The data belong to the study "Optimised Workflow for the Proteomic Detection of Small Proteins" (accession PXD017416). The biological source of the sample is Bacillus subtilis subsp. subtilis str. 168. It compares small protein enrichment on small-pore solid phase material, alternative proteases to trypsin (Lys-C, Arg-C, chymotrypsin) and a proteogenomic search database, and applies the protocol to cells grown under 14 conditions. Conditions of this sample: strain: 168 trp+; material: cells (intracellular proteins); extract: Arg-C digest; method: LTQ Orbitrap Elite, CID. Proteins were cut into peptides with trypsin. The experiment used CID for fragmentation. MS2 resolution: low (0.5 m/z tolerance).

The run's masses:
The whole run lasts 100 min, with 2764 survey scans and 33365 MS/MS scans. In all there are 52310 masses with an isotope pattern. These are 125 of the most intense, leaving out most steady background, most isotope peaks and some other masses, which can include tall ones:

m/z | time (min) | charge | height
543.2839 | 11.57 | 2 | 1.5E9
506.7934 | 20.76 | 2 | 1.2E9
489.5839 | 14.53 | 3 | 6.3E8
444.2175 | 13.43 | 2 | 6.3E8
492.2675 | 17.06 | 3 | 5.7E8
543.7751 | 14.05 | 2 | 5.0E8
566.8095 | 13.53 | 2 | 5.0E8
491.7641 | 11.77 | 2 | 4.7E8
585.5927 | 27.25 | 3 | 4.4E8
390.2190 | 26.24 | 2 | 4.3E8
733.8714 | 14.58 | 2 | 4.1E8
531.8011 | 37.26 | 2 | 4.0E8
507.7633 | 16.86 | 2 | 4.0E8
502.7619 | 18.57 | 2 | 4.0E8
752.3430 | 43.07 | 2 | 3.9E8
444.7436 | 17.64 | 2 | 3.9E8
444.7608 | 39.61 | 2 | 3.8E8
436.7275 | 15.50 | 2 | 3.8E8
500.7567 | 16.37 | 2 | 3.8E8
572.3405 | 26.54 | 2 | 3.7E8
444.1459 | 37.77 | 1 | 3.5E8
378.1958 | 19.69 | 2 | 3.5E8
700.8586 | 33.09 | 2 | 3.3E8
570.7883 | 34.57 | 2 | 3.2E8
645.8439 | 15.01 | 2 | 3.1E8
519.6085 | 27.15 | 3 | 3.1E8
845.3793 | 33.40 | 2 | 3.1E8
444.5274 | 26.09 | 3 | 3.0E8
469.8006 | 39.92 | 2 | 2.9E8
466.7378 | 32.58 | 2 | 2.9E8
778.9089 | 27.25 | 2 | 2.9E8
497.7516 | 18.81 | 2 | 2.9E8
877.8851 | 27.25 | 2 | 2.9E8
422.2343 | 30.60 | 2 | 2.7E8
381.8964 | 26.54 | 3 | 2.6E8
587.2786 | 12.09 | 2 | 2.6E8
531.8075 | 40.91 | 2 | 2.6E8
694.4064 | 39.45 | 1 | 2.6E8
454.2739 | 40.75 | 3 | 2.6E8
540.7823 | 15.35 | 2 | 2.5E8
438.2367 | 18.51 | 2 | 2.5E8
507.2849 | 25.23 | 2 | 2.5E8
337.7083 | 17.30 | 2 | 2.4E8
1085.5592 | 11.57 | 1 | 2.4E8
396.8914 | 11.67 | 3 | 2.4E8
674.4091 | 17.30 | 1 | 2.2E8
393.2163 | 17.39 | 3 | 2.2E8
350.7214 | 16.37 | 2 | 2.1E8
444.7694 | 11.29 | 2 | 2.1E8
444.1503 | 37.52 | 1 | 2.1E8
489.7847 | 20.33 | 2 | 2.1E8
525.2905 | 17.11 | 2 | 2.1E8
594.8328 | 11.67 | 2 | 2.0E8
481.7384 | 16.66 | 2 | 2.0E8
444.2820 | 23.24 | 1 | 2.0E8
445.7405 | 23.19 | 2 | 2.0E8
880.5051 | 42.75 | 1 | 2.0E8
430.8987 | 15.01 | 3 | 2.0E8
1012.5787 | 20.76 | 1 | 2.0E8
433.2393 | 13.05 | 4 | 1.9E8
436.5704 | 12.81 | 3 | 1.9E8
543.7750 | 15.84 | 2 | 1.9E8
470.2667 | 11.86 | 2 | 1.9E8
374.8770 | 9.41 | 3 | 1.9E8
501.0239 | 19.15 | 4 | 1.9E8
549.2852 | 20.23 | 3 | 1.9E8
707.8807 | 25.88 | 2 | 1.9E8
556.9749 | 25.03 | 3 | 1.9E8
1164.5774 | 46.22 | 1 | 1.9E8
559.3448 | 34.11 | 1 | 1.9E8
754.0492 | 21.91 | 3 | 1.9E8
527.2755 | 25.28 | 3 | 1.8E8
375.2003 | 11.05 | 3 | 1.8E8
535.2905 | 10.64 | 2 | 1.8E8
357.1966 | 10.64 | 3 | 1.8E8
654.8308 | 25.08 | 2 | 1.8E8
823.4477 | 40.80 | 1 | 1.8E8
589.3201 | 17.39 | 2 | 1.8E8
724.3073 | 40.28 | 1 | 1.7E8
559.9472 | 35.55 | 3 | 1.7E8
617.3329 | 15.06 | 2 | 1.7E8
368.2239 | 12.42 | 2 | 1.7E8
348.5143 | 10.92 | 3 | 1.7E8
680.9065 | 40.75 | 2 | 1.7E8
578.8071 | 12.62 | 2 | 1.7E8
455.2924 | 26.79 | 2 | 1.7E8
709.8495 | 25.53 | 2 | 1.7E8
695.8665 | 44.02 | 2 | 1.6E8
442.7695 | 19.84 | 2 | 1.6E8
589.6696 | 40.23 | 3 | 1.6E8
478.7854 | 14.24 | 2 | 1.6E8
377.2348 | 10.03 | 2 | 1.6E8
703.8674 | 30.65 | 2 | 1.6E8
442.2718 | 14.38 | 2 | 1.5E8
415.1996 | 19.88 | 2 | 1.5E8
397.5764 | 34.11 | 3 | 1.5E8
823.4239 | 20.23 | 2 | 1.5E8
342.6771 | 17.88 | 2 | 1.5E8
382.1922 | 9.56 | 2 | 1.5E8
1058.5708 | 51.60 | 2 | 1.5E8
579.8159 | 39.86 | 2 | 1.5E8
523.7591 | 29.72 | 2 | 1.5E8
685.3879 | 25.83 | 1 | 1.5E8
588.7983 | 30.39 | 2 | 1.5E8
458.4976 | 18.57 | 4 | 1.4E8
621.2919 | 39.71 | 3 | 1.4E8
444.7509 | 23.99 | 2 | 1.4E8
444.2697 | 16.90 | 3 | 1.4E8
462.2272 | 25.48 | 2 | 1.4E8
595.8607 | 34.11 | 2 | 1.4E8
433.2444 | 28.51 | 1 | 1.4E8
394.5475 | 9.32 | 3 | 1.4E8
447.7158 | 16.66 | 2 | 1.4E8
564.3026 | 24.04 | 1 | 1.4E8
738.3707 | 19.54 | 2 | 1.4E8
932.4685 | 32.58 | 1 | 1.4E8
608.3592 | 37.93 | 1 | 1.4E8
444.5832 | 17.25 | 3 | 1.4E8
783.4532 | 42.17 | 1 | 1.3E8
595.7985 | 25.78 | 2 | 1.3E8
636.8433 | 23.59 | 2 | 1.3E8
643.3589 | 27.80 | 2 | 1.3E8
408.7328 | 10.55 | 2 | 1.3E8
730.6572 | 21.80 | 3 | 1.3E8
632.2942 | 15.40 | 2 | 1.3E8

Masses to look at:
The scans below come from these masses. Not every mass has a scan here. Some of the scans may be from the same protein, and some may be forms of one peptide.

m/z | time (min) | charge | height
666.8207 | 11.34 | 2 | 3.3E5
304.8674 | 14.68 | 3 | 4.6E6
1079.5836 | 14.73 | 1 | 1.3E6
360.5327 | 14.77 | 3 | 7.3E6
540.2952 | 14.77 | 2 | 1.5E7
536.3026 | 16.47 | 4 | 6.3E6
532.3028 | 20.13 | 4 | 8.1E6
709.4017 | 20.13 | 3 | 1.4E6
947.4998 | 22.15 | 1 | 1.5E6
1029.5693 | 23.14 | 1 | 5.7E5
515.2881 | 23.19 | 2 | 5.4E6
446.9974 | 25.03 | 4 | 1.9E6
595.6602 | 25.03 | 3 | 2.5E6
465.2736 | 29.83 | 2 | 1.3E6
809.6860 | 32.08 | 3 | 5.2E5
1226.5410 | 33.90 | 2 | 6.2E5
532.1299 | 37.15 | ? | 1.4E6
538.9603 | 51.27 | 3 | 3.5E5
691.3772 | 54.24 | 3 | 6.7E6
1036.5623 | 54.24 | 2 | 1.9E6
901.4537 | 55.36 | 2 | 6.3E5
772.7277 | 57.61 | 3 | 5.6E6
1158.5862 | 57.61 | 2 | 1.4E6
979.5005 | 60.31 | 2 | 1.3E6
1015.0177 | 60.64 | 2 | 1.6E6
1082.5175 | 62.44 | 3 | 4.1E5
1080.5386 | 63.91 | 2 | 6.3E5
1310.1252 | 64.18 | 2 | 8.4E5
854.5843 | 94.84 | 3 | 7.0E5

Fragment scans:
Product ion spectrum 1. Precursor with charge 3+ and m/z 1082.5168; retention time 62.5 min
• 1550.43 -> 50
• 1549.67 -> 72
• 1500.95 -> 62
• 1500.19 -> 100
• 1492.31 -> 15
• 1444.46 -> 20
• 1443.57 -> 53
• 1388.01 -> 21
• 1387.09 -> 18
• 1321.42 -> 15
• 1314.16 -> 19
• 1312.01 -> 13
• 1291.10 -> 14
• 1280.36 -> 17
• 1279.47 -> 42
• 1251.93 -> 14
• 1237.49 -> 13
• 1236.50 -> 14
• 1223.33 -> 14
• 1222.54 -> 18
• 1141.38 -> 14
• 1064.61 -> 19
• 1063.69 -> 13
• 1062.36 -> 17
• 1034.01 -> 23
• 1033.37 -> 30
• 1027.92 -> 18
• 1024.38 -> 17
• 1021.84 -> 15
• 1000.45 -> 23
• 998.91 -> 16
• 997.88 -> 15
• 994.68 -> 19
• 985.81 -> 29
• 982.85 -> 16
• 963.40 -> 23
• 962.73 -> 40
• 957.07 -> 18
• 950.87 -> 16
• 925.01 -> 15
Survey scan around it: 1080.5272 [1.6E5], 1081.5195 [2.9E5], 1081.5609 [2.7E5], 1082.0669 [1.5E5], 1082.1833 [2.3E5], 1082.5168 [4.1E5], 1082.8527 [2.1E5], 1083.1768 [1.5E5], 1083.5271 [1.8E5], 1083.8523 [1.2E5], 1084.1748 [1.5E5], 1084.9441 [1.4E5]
Ranking:
#1 YYSKFSAMDSAIQKMN[Deamidated]EQASYLSQLLVQ via the M+1 peak (0.75)
#2 YYSKFSAMDSAIQ[Deamidated]KMNEQASYLSQLLVQ via the M+1 peak (0.15)
Annotated peaks (top candidate): b25 3+ (962.73); y8 (963.40); b17 2+ (998.91); b18 2+ (1062.36); b20 2+ (1141.38); b22 2+ (1279.47); b23-H2O 2+ (1314.16); b24 2+ (1387.09); b25 2+ (1443.57); b26 2+ (1500.19); b27 2+ (1549.67)

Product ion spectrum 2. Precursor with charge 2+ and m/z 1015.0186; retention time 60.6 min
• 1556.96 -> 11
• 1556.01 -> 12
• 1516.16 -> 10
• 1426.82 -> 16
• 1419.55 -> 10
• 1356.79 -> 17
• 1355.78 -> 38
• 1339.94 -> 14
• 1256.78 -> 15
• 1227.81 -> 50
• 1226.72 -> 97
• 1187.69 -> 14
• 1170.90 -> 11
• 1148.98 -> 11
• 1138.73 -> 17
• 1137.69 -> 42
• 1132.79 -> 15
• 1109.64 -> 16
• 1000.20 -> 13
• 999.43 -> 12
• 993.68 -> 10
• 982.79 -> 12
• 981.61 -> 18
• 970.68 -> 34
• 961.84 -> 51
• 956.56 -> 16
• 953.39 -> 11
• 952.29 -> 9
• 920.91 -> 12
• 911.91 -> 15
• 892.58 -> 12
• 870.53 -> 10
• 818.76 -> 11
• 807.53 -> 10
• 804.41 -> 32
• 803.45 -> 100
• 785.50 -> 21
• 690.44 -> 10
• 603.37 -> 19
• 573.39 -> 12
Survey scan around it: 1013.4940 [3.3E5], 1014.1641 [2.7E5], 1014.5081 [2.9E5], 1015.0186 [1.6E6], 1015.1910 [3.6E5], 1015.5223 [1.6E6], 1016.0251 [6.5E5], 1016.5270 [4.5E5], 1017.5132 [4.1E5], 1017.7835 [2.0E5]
Ranking:
#1 TEMKISLPENLVAELDGVA (0.99)
Annotated peaks: y6 or b5 (603.37); b6 (690.44); b7-H2O (785.50); b7 (803.45); b7 M+1 (804.41); b16 2+ (892.58); b18 2+ (970.68); y12 (1226.72); y12 M+1 (1227.81); b11 (1256.78); b12 (1355.78); b12 M+1 (1356.79); y14 or b13 (1426.82); b14 (1556.01); b14 M+1 (1556.96)

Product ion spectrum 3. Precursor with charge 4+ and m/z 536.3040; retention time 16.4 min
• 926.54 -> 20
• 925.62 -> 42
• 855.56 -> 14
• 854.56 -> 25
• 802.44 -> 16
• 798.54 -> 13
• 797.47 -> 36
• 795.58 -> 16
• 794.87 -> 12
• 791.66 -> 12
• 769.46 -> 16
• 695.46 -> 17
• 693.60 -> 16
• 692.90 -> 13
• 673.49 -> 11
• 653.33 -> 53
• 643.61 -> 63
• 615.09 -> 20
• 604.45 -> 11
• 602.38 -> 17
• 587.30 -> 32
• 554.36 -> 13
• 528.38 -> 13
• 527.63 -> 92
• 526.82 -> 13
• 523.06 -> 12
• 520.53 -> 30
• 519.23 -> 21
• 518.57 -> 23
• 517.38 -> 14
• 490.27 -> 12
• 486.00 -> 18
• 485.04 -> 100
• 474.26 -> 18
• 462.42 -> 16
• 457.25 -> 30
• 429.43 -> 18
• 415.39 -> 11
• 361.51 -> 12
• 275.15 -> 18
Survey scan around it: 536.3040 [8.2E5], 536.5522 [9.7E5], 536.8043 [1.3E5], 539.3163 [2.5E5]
Ranking:
#1 ANM[Oxidation]TKPVVGFIGGKTAPPGKR (0.98)
Annotated peaks: y11 3+ (361.51); b8 2+ or y13 3+ (429.43); y4 (457.25); y14 3+ (462.42); y10 2+ (485.04); y16 3+ (527.63); y5 (554.36); y12 2+ (615.09); y13 2+ (643.61); y19 3+ (653.33); y14 2+ (692.90); b16 2+ (794.87); y8 (854.56); y8 M+1 (855.56)

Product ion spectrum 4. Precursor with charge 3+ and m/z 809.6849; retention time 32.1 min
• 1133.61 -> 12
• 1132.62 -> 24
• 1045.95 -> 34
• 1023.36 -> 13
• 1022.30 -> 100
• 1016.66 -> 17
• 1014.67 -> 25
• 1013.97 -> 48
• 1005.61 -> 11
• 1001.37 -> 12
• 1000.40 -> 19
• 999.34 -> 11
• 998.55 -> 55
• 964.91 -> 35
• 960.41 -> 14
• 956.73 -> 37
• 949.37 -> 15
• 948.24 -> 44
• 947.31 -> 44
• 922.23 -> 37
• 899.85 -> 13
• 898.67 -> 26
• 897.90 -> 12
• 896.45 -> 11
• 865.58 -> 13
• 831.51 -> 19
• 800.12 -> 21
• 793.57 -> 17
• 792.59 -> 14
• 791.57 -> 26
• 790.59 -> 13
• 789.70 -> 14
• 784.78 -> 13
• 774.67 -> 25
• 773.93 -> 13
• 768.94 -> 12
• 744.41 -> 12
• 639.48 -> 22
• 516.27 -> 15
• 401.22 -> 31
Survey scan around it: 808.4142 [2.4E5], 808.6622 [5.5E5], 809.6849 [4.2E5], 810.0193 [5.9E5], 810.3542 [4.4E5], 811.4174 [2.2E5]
Ranking:
#1 KGDSQ[Deamidated]DTYLQSAGDESDLDPER (0.65)
#2 KGDSQDTYLQ[Deamidated]SAGDESDLDPER (0.10)
The fragments leave the site open.
Annotated peaks (top candidate): y3 (401.22); y4 (516.27); b12-H2O 2+ (639.48); y6 (744.41); y7 (831.51); b8 (896.45); y16 2+ (898.67); b18 2+ (956.73); y8 (960.41); b19 2+ (1013.97); y10 (1132.62); y10 M+1 (1133.61)

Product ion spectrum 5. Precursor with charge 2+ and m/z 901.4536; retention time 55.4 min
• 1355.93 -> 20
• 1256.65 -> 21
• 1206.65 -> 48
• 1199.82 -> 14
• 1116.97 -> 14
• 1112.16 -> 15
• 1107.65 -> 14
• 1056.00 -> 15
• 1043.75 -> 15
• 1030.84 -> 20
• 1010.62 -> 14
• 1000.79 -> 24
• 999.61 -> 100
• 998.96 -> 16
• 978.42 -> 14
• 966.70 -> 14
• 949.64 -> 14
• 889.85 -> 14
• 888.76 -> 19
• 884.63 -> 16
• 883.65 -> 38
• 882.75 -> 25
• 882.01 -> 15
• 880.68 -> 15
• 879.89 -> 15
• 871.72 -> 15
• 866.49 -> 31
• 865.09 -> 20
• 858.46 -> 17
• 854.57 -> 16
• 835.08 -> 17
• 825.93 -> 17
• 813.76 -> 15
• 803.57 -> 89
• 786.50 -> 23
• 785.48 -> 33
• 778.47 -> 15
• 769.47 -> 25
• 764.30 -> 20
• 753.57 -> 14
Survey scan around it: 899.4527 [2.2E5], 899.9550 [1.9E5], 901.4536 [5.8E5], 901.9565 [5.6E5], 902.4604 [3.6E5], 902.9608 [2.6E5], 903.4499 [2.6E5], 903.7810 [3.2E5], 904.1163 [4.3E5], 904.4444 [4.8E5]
Compared with scan 2, this peptide measures about 227.13 Da lighter. The peaks in common include that scan's b7, b11 and b12. Moved by the same mass: that scan's y12 to 999.61 (y9 here).
Ranking:
#1 TEMKISLPENLVAELD (0.99)
Annotated peaks: b7-H2O (785.48); b7 (803.57); y9 (999.61); y9 M+1 (1000.79); y11 (1199.82); b11 (1256.65); b12 (1355.93)

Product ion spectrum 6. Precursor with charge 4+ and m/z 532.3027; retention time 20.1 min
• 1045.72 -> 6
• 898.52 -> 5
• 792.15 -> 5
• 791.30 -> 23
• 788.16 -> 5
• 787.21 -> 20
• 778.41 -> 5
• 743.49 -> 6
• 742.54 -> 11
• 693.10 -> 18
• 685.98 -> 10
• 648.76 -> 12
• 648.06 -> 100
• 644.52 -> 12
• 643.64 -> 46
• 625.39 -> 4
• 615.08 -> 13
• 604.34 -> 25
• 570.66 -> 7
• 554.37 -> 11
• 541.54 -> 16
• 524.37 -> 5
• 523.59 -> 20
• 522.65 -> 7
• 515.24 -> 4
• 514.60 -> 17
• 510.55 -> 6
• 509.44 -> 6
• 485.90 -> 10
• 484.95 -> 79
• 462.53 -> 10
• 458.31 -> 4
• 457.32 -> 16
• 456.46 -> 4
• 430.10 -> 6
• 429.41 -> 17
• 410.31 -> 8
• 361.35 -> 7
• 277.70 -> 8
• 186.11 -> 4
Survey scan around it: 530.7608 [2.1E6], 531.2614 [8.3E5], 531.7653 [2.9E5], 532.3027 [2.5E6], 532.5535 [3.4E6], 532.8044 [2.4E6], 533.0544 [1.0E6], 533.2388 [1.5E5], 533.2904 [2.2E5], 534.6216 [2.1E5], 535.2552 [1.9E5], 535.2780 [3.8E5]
Against scan 3, the neutral mass is about 16.01 Da lighter. Recurring here: scan 3's y4, y5, y10 2+, y11 3+, y12 2+, y13 2+, y14 2+ and y14 3+. Shifted by that mass, divided by the ion's charge: scan 3's b16 2+ to 787.21, y19 3+ to 648.06.
Ranking:
#1 ANMTKPVVGFIGGKTAPPGKR (0.99)
Annotated peaks: b2 (186.11); y5 2+ (277.70); y11 3+ (361.35); y12 3+ (410.31); y13 3+ (429.41); y4 (457.32); y4 M+1 (458.31); y14 3+ (462.53); y10 2+ (484.95); b10-H2O 2+ (514.60); b10 2+ (523.59); y11 2+ (541.54); y5 (554.37); y18 3+ (604.34); y12 2+ (615.08); y13 2+ (643.64); y19 3+ (648.06); y20 3+ (685.98); y14 2+ (693.10); b7 or y15 2+ (742.54); b16 2+ (787.21); y16 2+ (791.30); b9 (898.52); b10 (1045.72)

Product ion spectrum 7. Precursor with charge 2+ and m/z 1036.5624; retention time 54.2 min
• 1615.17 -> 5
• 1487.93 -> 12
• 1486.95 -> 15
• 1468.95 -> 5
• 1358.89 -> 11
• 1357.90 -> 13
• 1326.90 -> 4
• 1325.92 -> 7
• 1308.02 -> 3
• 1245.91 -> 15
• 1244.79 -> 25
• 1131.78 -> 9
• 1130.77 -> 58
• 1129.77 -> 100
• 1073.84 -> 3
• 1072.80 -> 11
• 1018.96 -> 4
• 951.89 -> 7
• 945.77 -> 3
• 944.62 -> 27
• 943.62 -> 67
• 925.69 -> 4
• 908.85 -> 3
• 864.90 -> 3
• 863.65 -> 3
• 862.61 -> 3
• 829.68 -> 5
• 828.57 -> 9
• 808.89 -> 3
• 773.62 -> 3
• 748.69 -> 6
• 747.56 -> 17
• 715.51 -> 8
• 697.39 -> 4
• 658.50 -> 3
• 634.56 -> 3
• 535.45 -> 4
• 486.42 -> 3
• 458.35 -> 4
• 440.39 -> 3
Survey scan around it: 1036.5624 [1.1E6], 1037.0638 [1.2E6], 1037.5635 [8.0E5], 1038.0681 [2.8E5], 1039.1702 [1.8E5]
Ranking:
#1 AVSSLKEIDGPIDIVNVFR (0.99)
Annotated peaks: b5-H2O (440.39); b5 (458.35); y4 (535.45); y5 (634.56); b7-H2O (697.39); b7 (715.51); y6 (747.56); y6 M+1 (748.69); b8 (828.57); b8 M+1 (829.68); y7 (862.61); y15 2+ (864.90); b9-H2O (925.69); b9 (943.62); b9 M+1 (944.62); y17 2+ (951.89); y9 (1072.80); y9 M+1 (1073.84); y10 (1129.77); y10 M+1 (1130.77); y11 (1244.79); y11 M+1 (1245.91); b13 (1325.92); b13 M+1 (1326.90); y12 (1357.90); y12 M+1 (1358.89); y13-H2O (1468.95); y13 (1486.95); y13 M+1 (1487.93)

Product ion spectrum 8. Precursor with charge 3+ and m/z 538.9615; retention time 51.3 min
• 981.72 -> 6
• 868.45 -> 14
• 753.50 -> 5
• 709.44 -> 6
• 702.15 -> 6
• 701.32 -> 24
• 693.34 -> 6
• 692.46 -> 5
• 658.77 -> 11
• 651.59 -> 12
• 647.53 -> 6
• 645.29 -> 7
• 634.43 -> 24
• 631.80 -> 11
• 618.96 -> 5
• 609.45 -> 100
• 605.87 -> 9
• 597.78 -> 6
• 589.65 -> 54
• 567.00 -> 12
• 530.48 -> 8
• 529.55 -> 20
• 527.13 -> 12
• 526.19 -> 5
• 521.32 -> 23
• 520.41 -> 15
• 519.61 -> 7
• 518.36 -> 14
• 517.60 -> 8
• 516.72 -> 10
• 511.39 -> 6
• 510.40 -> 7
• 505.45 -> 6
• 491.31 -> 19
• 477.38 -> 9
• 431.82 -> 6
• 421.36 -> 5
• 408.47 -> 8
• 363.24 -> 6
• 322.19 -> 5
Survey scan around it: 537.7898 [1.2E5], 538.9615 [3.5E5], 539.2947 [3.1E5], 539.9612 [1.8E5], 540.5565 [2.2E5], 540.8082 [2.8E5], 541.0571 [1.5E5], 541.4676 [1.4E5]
Ranking:
#1 KEIDGPIDIVNVFR (0.75)
Annotated peaks: y2 (322.19); y3 (421.36); y7 2+ (431.82); b9 2+ (491.31); y4-NH3 (518.36); b5-NH3 (526.19); b11-NH3 2+ (589.65); b11 2+ (597.78); y5 (634.43); b12 2+ (647.53); b7 (753.50); b8 (868.45); b9 (981.72)

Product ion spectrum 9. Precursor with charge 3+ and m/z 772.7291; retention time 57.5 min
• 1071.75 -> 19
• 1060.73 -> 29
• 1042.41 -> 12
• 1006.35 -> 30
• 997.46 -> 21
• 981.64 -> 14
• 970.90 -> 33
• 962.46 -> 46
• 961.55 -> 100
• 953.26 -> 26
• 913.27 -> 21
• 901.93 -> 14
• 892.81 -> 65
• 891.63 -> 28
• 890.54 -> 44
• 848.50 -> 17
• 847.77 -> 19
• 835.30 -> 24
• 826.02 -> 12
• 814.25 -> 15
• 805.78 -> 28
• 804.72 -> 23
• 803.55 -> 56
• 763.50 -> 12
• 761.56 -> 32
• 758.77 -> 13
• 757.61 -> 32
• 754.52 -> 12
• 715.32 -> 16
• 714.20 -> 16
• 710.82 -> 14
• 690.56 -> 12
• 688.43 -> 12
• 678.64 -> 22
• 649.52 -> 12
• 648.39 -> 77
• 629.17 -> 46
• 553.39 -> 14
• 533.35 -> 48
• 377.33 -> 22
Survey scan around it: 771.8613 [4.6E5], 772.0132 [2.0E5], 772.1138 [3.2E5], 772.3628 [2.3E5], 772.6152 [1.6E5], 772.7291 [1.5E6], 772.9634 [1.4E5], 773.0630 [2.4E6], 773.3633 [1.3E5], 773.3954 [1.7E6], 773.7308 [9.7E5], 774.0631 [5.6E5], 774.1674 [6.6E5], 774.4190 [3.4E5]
Relative to scan 2, this peptide measures about 287.14 Da heavier. The peaks in common include scan 2's b7, b16 2+ and b18 2+.
Ranking:
#1 TEMKISLPENLVAELDGVAMR (0.99)
Annotated peaks: y3 (377.33); y5 (533.35); b11 2+ (629.17); y6 (648.39); y6 M+1 (649.52); b12 2+ (678.64); b13 2+ (714.20); y14 2+ (757.61); y7 (761.56); b7 (803.55); b7 M+1 (804.72); y15 2+ (814.25); b15-H2O 2+ (826.02); b15 2+ (835.30); y16-H2O 2+ (848.50); y8 (890.54); y8 M+1 (891.63); b16 2+ (892.81); y9 (961.55); y9 M+1 (962.46); b18 2+ (970.90); b19 2+ (1006.35); y10 (1060.73); b20 2+ (1071.75)

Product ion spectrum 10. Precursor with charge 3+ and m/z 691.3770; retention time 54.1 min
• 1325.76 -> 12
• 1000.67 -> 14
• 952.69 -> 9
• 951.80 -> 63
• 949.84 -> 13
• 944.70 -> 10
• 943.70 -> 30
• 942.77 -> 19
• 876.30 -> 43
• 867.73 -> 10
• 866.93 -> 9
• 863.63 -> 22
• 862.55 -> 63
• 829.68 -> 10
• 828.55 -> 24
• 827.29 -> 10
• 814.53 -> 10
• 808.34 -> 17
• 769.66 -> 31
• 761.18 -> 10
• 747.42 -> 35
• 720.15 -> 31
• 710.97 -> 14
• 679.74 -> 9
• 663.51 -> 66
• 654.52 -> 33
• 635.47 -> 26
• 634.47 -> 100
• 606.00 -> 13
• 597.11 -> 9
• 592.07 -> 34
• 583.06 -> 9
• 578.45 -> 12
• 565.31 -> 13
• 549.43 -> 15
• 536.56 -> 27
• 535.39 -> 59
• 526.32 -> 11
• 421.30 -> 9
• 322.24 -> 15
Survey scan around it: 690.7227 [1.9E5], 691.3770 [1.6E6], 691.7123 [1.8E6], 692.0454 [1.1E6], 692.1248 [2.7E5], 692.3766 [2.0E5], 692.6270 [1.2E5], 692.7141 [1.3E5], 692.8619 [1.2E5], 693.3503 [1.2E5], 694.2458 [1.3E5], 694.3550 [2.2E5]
Same neutral mass as scan 7, at another charge and at about the same time. Shared peaks include scan 7's b8, b9, b13, y4, y5, y6, y7 and y17 2+.
Ranking:
#1 AVSSLKEIDGPIDIVNVFR (0.99)
Annotated peaks: y2 (322.24); y3 (421.30); y4 (535.39); y4 M+1 (536.56); b11 2+ (549.43); y10 2+ (565.31); b12-H2O 2+ (597.11); b12 2+ or y16 3+ (606.00); y5 (634.47); y5 M+1 (635.47); b13-H2O 2+ (654.52); b13 2+ (663.51); y12 2+ (679.74); b14-H2O 2+ (710.97); b14 2+ (720.15); y6 (747.42); b15 2+ (769.66); y14 2+ (808.34); b8 (828.55); b8 M+1 (829.68); y7 (862.55); y7 M+1 (863.63); b17 2+ (876.30); y17-H2O 2+ (942.77); b9 (943.70); b9 M+1 (944.70); b18 2+ (949.84); y17 2+ (951.80); b10 (1000.67); b13 (1325.76)

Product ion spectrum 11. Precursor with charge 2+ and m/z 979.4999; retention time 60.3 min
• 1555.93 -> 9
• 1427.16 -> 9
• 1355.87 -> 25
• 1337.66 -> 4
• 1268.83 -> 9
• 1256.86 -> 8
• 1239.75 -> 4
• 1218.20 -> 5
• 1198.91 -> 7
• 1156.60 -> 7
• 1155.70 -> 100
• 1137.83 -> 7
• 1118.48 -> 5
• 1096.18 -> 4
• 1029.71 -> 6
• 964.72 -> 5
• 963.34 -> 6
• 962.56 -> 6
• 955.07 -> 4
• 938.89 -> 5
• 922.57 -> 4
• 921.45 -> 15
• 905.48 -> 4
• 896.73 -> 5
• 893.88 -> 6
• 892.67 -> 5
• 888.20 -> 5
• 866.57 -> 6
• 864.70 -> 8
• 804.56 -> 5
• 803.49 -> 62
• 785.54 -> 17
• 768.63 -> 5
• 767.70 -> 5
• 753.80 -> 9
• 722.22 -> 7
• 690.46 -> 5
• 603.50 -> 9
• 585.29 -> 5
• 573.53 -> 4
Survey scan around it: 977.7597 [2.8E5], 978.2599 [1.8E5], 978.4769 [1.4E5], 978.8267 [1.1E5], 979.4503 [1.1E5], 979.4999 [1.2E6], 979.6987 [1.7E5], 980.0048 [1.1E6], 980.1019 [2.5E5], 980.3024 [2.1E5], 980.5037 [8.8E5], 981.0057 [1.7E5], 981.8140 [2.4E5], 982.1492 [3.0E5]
Against scan 2, the neutral mass is about 71.04 Da lighter. Recurring here: that scan's b6, b7, b11 and b14. Moved by the same mass: that scan's y12 to 1155.70 (y11 here).
Ranking:
#1 TEMKISLPENLVAELDGV (0.99)
Annotated peaks: b5 or y6 (603.50); b6 (690.46); b7-H2O (785.54); b7 (803.49); b7 M+1 (804.56); y16 2+ (864.70); b17 2+ (921.45); b9 (1029.71); y11-H2O (1137.83); y11 (1155.70); y11 M+1 (1156.60); b11-NH3 (1239.75); b11 (1256.86); y12 (1268.83); y13 or b12 (1355.87); b14 (1555.93)

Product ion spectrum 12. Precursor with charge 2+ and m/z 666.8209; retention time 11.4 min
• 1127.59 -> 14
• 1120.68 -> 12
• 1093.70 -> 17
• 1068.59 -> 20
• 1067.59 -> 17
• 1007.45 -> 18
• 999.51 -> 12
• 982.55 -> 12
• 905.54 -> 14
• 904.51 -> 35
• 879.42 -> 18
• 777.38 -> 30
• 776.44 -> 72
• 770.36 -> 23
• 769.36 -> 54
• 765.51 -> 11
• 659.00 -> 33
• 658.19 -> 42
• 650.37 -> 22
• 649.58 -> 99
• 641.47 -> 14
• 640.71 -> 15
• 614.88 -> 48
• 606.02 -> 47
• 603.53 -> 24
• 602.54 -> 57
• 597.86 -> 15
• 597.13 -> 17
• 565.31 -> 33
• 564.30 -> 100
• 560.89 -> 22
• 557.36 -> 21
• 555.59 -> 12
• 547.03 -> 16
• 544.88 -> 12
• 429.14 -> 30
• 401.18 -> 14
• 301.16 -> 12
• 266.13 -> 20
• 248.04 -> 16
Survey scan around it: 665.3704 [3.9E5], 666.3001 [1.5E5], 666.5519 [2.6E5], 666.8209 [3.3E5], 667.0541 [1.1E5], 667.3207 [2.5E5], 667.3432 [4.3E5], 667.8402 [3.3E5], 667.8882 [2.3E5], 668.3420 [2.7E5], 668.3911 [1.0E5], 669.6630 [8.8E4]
Ranking:
#1 GAHYKPDYPER (0.95)
Annotated peaks: b3-H2O (248.04); b3 (266.13); y3 or a4 (401.18); b4 (429.14); b5 (557.36); y4 (564.30); y4 M+1 (565.31); precursor-H2O 2+ (658.19); b7 (769.36); b7 M+1 (770.36); y6 (776.44); y6 M+1 (777.38); y7 (904.51); y7 M+1 (905.54); y8 (1067.59)

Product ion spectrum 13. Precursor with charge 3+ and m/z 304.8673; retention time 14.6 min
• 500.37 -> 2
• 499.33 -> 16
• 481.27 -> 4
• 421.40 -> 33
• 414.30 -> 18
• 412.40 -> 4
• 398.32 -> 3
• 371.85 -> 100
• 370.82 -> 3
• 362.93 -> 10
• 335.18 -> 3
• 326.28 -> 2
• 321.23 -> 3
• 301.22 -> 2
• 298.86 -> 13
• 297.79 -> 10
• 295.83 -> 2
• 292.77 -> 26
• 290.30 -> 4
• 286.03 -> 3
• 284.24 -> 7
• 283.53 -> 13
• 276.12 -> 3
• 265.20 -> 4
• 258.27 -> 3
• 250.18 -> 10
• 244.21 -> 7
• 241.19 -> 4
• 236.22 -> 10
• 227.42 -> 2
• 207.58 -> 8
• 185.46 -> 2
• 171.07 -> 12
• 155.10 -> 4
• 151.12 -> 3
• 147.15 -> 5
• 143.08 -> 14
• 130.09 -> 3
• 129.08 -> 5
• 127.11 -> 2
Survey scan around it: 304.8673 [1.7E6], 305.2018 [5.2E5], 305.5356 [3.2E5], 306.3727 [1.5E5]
Ranking: unidentified

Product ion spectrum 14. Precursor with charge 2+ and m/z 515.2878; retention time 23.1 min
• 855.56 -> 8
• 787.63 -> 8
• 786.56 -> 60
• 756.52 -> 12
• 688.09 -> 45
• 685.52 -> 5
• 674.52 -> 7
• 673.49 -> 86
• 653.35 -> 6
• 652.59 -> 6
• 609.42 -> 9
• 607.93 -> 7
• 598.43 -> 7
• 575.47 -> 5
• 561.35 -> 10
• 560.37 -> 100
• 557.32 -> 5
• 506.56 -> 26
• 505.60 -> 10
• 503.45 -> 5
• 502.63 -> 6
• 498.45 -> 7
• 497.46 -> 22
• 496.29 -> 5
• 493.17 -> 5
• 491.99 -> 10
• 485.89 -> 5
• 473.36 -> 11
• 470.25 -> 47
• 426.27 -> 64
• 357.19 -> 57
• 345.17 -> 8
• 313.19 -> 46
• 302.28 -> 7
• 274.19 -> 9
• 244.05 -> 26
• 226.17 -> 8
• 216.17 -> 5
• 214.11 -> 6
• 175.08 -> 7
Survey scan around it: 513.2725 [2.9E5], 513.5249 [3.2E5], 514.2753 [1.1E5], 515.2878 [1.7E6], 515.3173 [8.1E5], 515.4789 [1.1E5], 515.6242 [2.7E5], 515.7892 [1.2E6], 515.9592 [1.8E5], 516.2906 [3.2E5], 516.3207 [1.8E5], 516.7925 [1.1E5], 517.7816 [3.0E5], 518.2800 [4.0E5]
Ranking:
#1 NELISQAVR (0.99)
Annotated peaks: y1 (175.08); a2 (216.17); b2-H2O (226.17); b2 (244.05); y2 (274.19); y3 (345.17); b3 (357.19); b4 (470.25); y4 (473.36); precursor-H2O 2+ (506.56); b5 (557.32); y5 (560.37); y5 M+1 (561.35); y6 (673.49); y6 M+1 (674.52); b6 (685.52); b7 (756.52); y7 (786.56); y7 M+1 (787.63); b8 (855.56)

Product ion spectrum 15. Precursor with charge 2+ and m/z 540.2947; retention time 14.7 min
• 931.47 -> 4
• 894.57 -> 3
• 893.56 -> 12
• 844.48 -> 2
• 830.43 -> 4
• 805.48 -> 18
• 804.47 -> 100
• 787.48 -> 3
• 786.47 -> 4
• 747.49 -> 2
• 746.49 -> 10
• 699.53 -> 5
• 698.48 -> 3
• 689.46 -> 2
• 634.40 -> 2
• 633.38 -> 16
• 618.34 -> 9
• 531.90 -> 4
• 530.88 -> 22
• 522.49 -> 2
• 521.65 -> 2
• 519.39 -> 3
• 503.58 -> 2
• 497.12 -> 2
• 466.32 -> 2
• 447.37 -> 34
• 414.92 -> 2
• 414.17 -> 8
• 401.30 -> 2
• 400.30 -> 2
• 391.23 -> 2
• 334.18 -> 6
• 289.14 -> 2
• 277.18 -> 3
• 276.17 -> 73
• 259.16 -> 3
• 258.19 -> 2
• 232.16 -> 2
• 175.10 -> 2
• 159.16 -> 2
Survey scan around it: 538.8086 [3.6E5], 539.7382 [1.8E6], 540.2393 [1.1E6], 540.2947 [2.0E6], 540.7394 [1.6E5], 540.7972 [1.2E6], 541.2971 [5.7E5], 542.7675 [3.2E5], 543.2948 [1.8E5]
Ranking:
#1 SVFINKDTR (0.99)
Annotated peaks: a2 (159.16); y1 (175.10); y2-H2O (258.19); y2-NH3 (259.16); y2 (276.17); b3 (334.18); y3 (391.23); b4 or y7 2+ (447.37); y4 (519.39); y5 (633.38); y5 M+1 (634.40); b6 (689.46); y6 (746.49); y6 M+1 (747.49); b7-H2O (786.47); b7 (804.47); b7 M+1 (805.48); y7 (893.56); y7 M+1 (894.57)

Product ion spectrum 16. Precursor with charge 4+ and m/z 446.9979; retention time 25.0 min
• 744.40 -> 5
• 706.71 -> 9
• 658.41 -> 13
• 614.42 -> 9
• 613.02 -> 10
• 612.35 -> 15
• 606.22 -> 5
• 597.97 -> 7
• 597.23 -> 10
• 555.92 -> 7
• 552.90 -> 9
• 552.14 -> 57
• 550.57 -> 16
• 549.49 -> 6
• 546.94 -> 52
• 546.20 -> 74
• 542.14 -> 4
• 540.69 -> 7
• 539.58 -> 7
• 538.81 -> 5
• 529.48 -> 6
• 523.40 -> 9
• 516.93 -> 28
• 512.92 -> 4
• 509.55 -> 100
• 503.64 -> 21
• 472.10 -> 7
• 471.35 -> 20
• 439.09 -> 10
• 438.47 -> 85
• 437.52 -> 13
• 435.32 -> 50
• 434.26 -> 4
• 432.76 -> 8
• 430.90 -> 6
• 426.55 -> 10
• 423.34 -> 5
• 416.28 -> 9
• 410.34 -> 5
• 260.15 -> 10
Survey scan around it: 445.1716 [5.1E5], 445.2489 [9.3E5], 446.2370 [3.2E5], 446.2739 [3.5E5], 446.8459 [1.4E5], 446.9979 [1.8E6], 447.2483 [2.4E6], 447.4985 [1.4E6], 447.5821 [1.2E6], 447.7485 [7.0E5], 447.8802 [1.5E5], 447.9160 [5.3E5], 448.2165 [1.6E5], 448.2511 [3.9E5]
Ranking:
#1 MQNPSKAEIKEILQR (0.99)
Annotated peaks: b2 (260.15); y3 (416.28); y11 3+ (439.09); b4 or y12 3+ (471.35); y13 3+ (509.55); y4 (529.48); y9 2+ (550.57); y14 3+ (552.14); y10 2+ (614.42); y5 (658.41); y12 2+ (706.71)

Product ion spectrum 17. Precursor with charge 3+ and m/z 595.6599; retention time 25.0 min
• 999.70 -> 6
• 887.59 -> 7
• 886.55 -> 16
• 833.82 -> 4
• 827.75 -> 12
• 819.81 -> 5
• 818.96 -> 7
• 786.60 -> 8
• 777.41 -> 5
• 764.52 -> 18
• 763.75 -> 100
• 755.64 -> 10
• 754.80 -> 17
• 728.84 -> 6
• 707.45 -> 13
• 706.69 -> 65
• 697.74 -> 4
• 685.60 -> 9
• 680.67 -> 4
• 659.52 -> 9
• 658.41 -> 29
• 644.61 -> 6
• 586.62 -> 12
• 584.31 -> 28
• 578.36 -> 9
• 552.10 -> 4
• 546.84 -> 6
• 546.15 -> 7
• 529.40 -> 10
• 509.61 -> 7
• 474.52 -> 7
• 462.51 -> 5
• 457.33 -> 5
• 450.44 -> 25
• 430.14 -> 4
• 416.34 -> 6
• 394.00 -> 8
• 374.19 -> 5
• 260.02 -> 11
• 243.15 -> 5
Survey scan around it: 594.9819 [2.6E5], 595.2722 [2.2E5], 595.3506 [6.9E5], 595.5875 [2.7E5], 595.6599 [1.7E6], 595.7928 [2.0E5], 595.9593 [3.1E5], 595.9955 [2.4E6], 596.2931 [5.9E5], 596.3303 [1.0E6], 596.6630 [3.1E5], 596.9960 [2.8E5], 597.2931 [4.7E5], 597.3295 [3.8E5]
Same neutral mass as scan 16, in a different charge state and at about the same time. The peaks in common include scan 16's b2, y3, y4, y5 and y12 2+.
Ranking:
#1 MQNPSKAEIKEILQR (0.99)
Annotated peaks: b2-NH3 (243.15); b2 (260.02); b3 (374.19); y6 2+ (394.00); y3 (416.34); y7 2+ (450.44); y4 (529.40); y5 (658.41); y5 M+1 (659.52); b12 2+ (685.60); y12 2+ (706.69); y13 2+ (763.75); y6 (786.60); y14 2+ (827.75); b8 (886.55); b8 M+1 (887.59); b9 (999.70)

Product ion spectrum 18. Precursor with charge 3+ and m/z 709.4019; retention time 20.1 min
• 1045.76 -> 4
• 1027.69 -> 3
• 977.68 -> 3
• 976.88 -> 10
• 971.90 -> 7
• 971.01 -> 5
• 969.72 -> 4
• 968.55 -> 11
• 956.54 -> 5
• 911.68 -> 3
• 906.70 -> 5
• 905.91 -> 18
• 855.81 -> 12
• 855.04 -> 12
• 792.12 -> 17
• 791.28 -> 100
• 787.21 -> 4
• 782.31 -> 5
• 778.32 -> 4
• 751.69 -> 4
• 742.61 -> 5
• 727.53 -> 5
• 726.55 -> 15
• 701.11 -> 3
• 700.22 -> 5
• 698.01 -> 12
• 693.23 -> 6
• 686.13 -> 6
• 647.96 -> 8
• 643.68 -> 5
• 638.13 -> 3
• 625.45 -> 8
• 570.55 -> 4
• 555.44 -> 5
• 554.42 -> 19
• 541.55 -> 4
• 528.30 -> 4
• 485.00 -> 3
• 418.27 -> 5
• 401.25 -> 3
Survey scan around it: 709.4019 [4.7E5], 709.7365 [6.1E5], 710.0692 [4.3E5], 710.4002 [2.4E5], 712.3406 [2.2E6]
Same neutral mass as scan 6, at another charge and at about the same time. The peaks in common include scan 6's b10, b16 2+, y5, y10 2+, y11 2+, y13 2+, y14 2+ and y16 2+.
Ranking:
#1 ANMTKPVVGFIGGKTAPPGKR (0.99)
Annotated peaks: b4-NH3 (401.25); b4 (418.27); y10 2+ (485.00); b5-H2O (528.30); y11 2+ (541.55); y5 (554.42); y5 M+1 (555.44); y6 (625.45); y13 2+ (643.68); y14 2+ (693.23); y7 (726.55); y7 M+1 (727.53); b15 2+ (751.69); b16 2+ (787.21); y16 2+ (791.28); y17 2+ (855.04); y18 2+ (905.91); y9 (911.68); y10 (968.55); y10 M+1 (969.72); b20 2+ (976.88); b10 (1045.76)

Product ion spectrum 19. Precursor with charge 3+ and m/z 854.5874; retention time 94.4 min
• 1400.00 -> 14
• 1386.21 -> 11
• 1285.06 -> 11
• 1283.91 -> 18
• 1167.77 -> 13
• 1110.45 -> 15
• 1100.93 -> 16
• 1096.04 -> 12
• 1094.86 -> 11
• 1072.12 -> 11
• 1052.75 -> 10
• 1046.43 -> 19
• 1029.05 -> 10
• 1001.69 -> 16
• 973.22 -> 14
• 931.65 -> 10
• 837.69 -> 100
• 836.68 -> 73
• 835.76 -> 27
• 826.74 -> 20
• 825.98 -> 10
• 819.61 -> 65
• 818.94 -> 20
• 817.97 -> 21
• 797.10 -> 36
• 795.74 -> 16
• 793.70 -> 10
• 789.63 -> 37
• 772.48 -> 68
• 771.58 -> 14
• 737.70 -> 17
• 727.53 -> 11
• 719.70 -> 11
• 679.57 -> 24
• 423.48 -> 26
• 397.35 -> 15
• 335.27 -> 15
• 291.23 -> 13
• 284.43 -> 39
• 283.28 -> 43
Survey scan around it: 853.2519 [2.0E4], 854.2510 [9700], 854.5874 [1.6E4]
Ranking: no confident match

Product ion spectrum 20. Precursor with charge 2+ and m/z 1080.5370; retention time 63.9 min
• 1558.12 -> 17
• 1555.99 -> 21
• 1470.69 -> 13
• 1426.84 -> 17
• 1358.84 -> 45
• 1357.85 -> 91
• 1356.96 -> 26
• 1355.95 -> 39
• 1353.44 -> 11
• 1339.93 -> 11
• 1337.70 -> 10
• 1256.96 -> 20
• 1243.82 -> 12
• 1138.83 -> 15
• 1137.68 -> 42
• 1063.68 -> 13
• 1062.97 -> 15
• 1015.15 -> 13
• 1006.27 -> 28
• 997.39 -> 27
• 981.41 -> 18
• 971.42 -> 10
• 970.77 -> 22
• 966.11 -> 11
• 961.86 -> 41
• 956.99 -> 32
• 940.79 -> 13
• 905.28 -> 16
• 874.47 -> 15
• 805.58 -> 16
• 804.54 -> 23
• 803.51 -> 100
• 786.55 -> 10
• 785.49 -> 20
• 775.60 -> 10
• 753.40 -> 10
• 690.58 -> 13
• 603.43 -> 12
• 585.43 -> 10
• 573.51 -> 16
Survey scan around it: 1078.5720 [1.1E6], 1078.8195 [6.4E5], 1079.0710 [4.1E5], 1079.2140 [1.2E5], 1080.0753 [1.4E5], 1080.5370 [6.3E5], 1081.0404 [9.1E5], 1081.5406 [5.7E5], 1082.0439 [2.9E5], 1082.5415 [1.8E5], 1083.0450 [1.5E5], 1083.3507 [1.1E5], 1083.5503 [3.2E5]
Compared with scan 2, the neutral mass is about 131.04 Da heavier. Recurring here: scan 2's b6, b7, b11, b12, b14 and b18 2+. Moved by the same mass: scan 2's y12 to 1357.85 (y13 here).
Ranking:
#1 TEMKISLPENLVAELDGVAM (0.90)
Annotated peaks: b5-H2O (585.43); b5 (603.43); b6 (690.58); a7 (775.60); b7-H2O (785.49); b7 (803.51); b7 M+1 (804.54); b18-H2O 2+ (961.86); b18 2+ (970.77); b19 2+ (1006.27); y12-NH3 (1243.82); b11 (1256.96); y13-H2O (1339.93); b12 (1355.95); b12 M+1 (1356.96); y13 (1357.85); y13 M+1 (1358.84); b13 (1426.84); y14 (1470.69); b14 (1555.99); y15 (1558.12)

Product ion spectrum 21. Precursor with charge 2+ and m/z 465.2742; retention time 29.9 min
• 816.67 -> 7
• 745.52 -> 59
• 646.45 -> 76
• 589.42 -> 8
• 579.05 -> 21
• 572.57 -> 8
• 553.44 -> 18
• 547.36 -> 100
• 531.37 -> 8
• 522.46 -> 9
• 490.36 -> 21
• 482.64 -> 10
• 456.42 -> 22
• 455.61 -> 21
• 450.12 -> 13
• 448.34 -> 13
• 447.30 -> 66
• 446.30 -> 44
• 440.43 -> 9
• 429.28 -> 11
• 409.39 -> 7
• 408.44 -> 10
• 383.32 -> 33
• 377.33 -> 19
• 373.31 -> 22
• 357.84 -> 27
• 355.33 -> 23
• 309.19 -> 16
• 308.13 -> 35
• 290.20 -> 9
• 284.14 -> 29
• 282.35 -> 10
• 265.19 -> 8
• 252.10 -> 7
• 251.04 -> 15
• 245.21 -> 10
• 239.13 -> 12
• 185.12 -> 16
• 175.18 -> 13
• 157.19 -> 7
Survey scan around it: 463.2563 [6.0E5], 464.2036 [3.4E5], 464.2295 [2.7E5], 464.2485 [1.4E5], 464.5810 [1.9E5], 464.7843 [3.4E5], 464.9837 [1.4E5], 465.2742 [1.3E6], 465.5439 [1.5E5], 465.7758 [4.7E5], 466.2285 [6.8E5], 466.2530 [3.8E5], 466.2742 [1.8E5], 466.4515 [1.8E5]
Ranking:
#1 IAVVGLSDR (0.99)
Annotated peaks: y1 (175.18); b2 (185.12); y5-H2O 2+ (265.19); b3 (284.14); y2 (290.20); a4 (355.33); y7 2+ (373.31); y3 (377.33); b4 (383.32); b5 (440.43); precursor-H2O 2+ (456.42); y4 (490.36); y5 (547.36); b6 (553.44); y6 (646.45); y7 (745.52); y8 (816.67)

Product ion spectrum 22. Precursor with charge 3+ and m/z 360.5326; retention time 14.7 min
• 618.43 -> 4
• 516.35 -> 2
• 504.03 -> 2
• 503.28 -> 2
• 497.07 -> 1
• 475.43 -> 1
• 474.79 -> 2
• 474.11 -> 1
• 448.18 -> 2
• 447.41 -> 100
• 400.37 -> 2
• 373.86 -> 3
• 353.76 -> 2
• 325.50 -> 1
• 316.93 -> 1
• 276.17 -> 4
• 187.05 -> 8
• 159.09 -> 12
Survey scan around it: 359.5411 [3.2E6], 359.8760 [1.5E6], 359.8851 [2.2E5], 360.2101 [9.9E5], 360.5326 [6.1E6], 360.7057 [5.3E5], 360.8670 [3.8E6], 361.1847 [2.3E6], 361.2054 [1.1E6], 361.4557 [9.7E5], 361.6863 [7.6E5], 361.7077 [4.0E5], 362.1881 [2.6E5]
Ranking:
#1 SVFINKDTR (0.99)
Annotated peaks: a2 (159.09); b2 (187.05); y2 (276.17); y6 2+ (373.86); y7 2+ (447.41)

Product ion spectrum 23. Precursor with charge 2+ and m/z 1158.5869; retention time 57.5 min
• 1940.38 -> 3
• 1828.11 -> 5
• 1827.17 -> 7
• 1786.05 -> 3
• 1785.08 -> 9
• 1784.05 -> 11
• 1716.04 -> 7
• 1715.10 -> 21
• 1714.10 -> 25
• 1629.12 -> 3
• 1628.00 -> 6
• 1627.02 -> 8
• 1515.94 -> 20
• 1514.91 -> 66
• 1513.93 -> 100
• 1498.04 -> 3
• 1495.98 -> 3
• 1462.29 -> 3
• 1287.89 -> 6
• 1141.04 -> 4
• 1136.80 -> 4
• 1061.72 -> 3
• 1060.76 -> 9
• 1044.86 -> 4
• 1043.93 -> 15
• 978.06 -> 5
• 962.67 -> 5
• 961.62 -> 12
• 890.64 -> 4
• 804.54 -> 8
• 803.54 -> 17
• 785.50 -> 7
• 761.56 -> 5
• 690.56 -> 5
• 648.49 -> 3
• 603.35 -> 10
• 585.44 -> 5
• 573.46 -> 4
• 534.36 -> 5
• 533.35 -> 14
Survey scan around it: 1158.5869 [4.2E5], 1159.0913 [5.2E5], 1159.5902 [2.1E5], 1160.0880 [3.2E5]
The same neutral mass as scan 9, in a different charge state and at about the same time. The peaks in common include scan 9's b7, y5, y6, y7, y8, y9 and y10.
Ranking:
#1 TEMKISLPENLVAELDGVAMR (0.99)
Annotated peaks: y5 (533.35); y5 M+1 (534.36); b5-H2O (585.44); b5 (603.35); y6 (648.49); b6 (690.56); y7 (761.56); b7-H2O (785.50); b7 (803.54); b7 M+1 (804.54); y8 (890.64); y9 (961.62); y9 M+1 (962.67); y18 2+ (978.06); y19 2+ (1043.93); y10 (1060.76); y10 M+1 (1061.72); y12 (1287.89); y14-H2O (1495.98); y14 (1513.93); y14 M+1 (1514.91); y15 (1627.02); y15 M+1 (1628.00); y16 (1714.10); y16 M+1 (1715.10); b16 (1784.05); b16 M+1 (1785.08); y17 (1827.17); y17 M+1 (1828.11)

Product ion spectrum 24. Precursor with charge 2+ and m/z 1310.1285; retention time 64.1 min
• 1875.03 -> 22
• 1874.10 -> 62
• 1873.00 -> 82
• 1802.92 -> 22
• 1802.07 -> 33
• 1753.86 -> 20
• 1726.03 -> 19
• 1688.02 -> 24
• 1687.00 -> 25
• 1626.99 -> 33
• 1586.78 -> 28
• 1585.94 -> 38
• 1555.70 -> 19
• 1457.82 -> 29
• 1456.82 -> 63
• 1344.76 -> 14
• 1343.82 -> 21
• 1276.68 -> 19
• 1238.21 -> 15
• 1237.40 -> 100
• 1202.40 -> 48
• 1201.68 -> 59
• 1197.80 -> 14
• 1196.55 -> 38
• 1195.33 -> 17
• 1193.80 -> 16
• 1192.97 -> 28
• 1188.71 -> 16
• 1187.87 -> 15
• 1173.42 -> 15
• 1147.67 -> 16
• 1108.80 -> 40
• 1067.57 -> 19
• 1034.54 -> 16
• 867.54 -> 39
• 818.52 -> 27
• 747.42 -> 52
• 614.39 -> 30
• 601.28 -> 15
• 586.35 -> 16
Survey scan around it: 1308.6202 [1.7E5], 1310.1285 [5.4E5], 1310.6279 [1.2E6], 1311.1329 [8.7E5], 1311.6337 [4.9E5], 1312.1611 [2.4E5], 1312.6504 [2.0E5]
Ranking:
#1 RSEQLPGVAEEFLETDAPVFWAQ (0.99)
Annotated peaks: a5 (586.35); b5 (614.39); y6 (747.42); y7 (818.52); b8 (867.54); y9 (1034.54); b10 (1067.57); b20 2+ (1108.80); b11 (1196.55); b21 2+ (1201.68); b22 2+ (1237.40); y11 (1276.68); b12 (1343.82); b12 M+1 (1344.76); b13 (1456.82); b13 M+1 (1457.82); b14 (1585.94); b14 M+1 (1586.78); b15 (1687.00); b15 M+1 (1688.02); b16 (1802.07); b16 M+1 (1802.92); b17 (1873.00); b17 M+1 (1874.10)

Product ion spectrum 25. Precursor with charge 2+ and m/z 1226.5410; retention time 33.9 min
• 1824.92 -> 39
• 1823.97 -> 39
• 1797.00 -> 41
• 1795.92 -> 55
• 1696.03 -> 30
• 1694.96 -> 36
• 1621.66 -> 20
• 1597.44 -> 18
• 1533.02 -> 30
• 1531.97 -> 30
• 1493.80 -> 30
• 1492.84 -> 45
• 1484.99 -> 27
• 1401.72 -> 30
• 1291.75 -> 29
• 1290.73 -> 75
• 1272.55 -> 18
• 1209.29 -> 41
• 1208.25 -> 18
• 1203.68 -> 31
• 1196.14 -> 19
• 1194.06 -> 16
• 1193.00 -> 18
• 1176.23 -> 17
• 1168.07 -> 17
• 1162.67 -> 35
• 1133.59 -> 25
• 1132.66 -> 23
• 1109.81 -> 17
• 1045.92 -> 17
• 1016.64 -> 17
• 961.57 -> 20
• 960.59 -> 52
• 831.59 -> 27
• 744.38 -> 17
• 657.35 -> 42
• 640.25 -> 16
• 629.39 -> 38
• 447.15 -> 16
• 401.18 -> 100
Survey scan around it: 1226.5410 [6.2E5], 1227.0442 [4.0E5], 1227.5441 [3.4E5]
Ranking:
#1 [Delta:H(2)C(2)]-KGDSQDTYLQSAGDESDLDPER (0.65)
Annotated peaks: y3 (401.18); y5 (629.39); b6 (657.35); y6 (744.38); y7 (831.59); y8 (960.59); y8 M+1 (961.57); b9-H2O (1016.64); y10 (1132.66); b10 (1162.67); y11 (1203.68); y12 (1290.73); y12 M+1 (1291.75); y13-NH3 (1401.72); b14 (1492.84); b14 M+1 (1493.80); y14 (1531.97); y14 M+1 (1533.02); y15 (1694.96); y15 M+1 (1696.03); y16 (1795.92); y16 M+1 (1797.00); b17 (1823.97); b17 M+1 (1824.92)

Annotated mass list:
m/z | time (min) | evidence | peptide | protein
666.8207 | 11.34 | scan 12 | GAHYKPDYPER | sdhA
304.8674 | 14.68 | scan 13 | no label | -
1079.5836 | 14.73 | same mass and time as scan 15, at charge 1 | SVFINKDTR | sucD
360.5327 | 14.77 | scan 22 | SVFINKDTR | sucD
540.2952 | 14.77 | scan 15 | SVFINKDTR | sucD
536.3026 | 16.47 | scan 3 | ANM[Oxidation]TKPVVGFIGGKTAPPGKR | sucD
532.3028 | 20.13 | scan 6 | ANMTKPVVGFIGGKTAPPGKR | sucD
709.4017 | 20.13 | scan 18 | ANMTKPVVGFIGGKTAPPGKR | sucD
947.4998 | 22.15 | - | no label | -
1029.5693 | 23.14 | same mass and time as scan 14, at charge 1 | NELISQAVR | ndoAI
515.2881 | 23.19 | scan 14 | NELISQAVR | ndoAI
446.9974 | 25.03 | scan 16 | MQNPSKAEIKEILQR | yneT
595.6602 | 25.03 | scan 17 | MQNPSKAEIKEILQR | yneT
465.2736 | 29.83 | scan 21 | IAVVGLSDR | yneT
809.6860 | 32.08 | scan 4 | KGDSQ[Deamidated]DTYLQSAGDESDLDPER (uncertain) | ylaL, if the peptide is right
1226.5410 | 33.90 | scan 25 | [Delta:H(2)C(2)]-KGDSQDTYLQSAGDESDLDPER (uncertain) | ylaL, if the peptide is right
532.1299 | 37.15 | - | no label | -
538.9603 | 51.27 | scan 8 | KEIDGPIDIVNVFR (uncertain) | yneT, if the peptide is right
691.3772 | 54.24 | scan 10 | AVSSLKEIDGPIDIVNVFR | yneT
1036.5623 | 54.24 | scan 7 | AVSSLKEIDGPIDIVNVFR | yneT
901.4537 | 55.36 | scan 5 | TEMKISLPENLVAELD | ndoAI
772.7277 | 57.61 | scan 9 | TEMKISLPENLVAELDGVAMR | ndoAI
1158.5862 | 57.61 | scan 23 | TEMKISLPENLVAELDGVAMR | ndoAI
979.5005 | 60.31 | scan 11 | TEMKISLPENLVAELDGV | ndoAI
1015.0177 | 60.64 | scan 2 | TEMKISLPENLVAELDGVA | ndoAI
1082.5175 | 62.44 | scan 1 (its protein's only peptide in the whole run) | YYSKFSAMDSAIQKMN[Deamidated]EQASYLSQLLVQ via the M+1 peak (uncertain) | fliD (rests on one peptide)
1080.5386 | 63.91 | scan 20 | TEMKISLPENLVAELDGVAM | ndoAI
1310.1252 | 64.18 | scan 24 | RSEQLPGVAEEFLETDAPVFWAQ | yneT
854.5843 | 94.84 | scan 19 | no label | -

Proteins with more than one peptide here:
- Scans 2, 5, 9, 11, 14, 20 and 23: 6 peptides of Antitoxin EndoAI (ndoAI, P96621). These scans cover residues 8-28 and 34-42 of its 93 residues.
- Scans 3, 6, 15, 18 and 22: 2 peptides of Succinate--CoA ligase [ADP-forming] subunit alpha (sucD, P80865). These scans cover residues 2-10 and 224-244 of its 300 residues.
- Scans 7, 10, 16, 17, 21 and 24: 4 peptides of Uncharacterized protein YneT (yneT, Q45065). These scans cover residues 1-15, 19-27 and 61-102 of its 135 residues. Scan 8 may belong here too.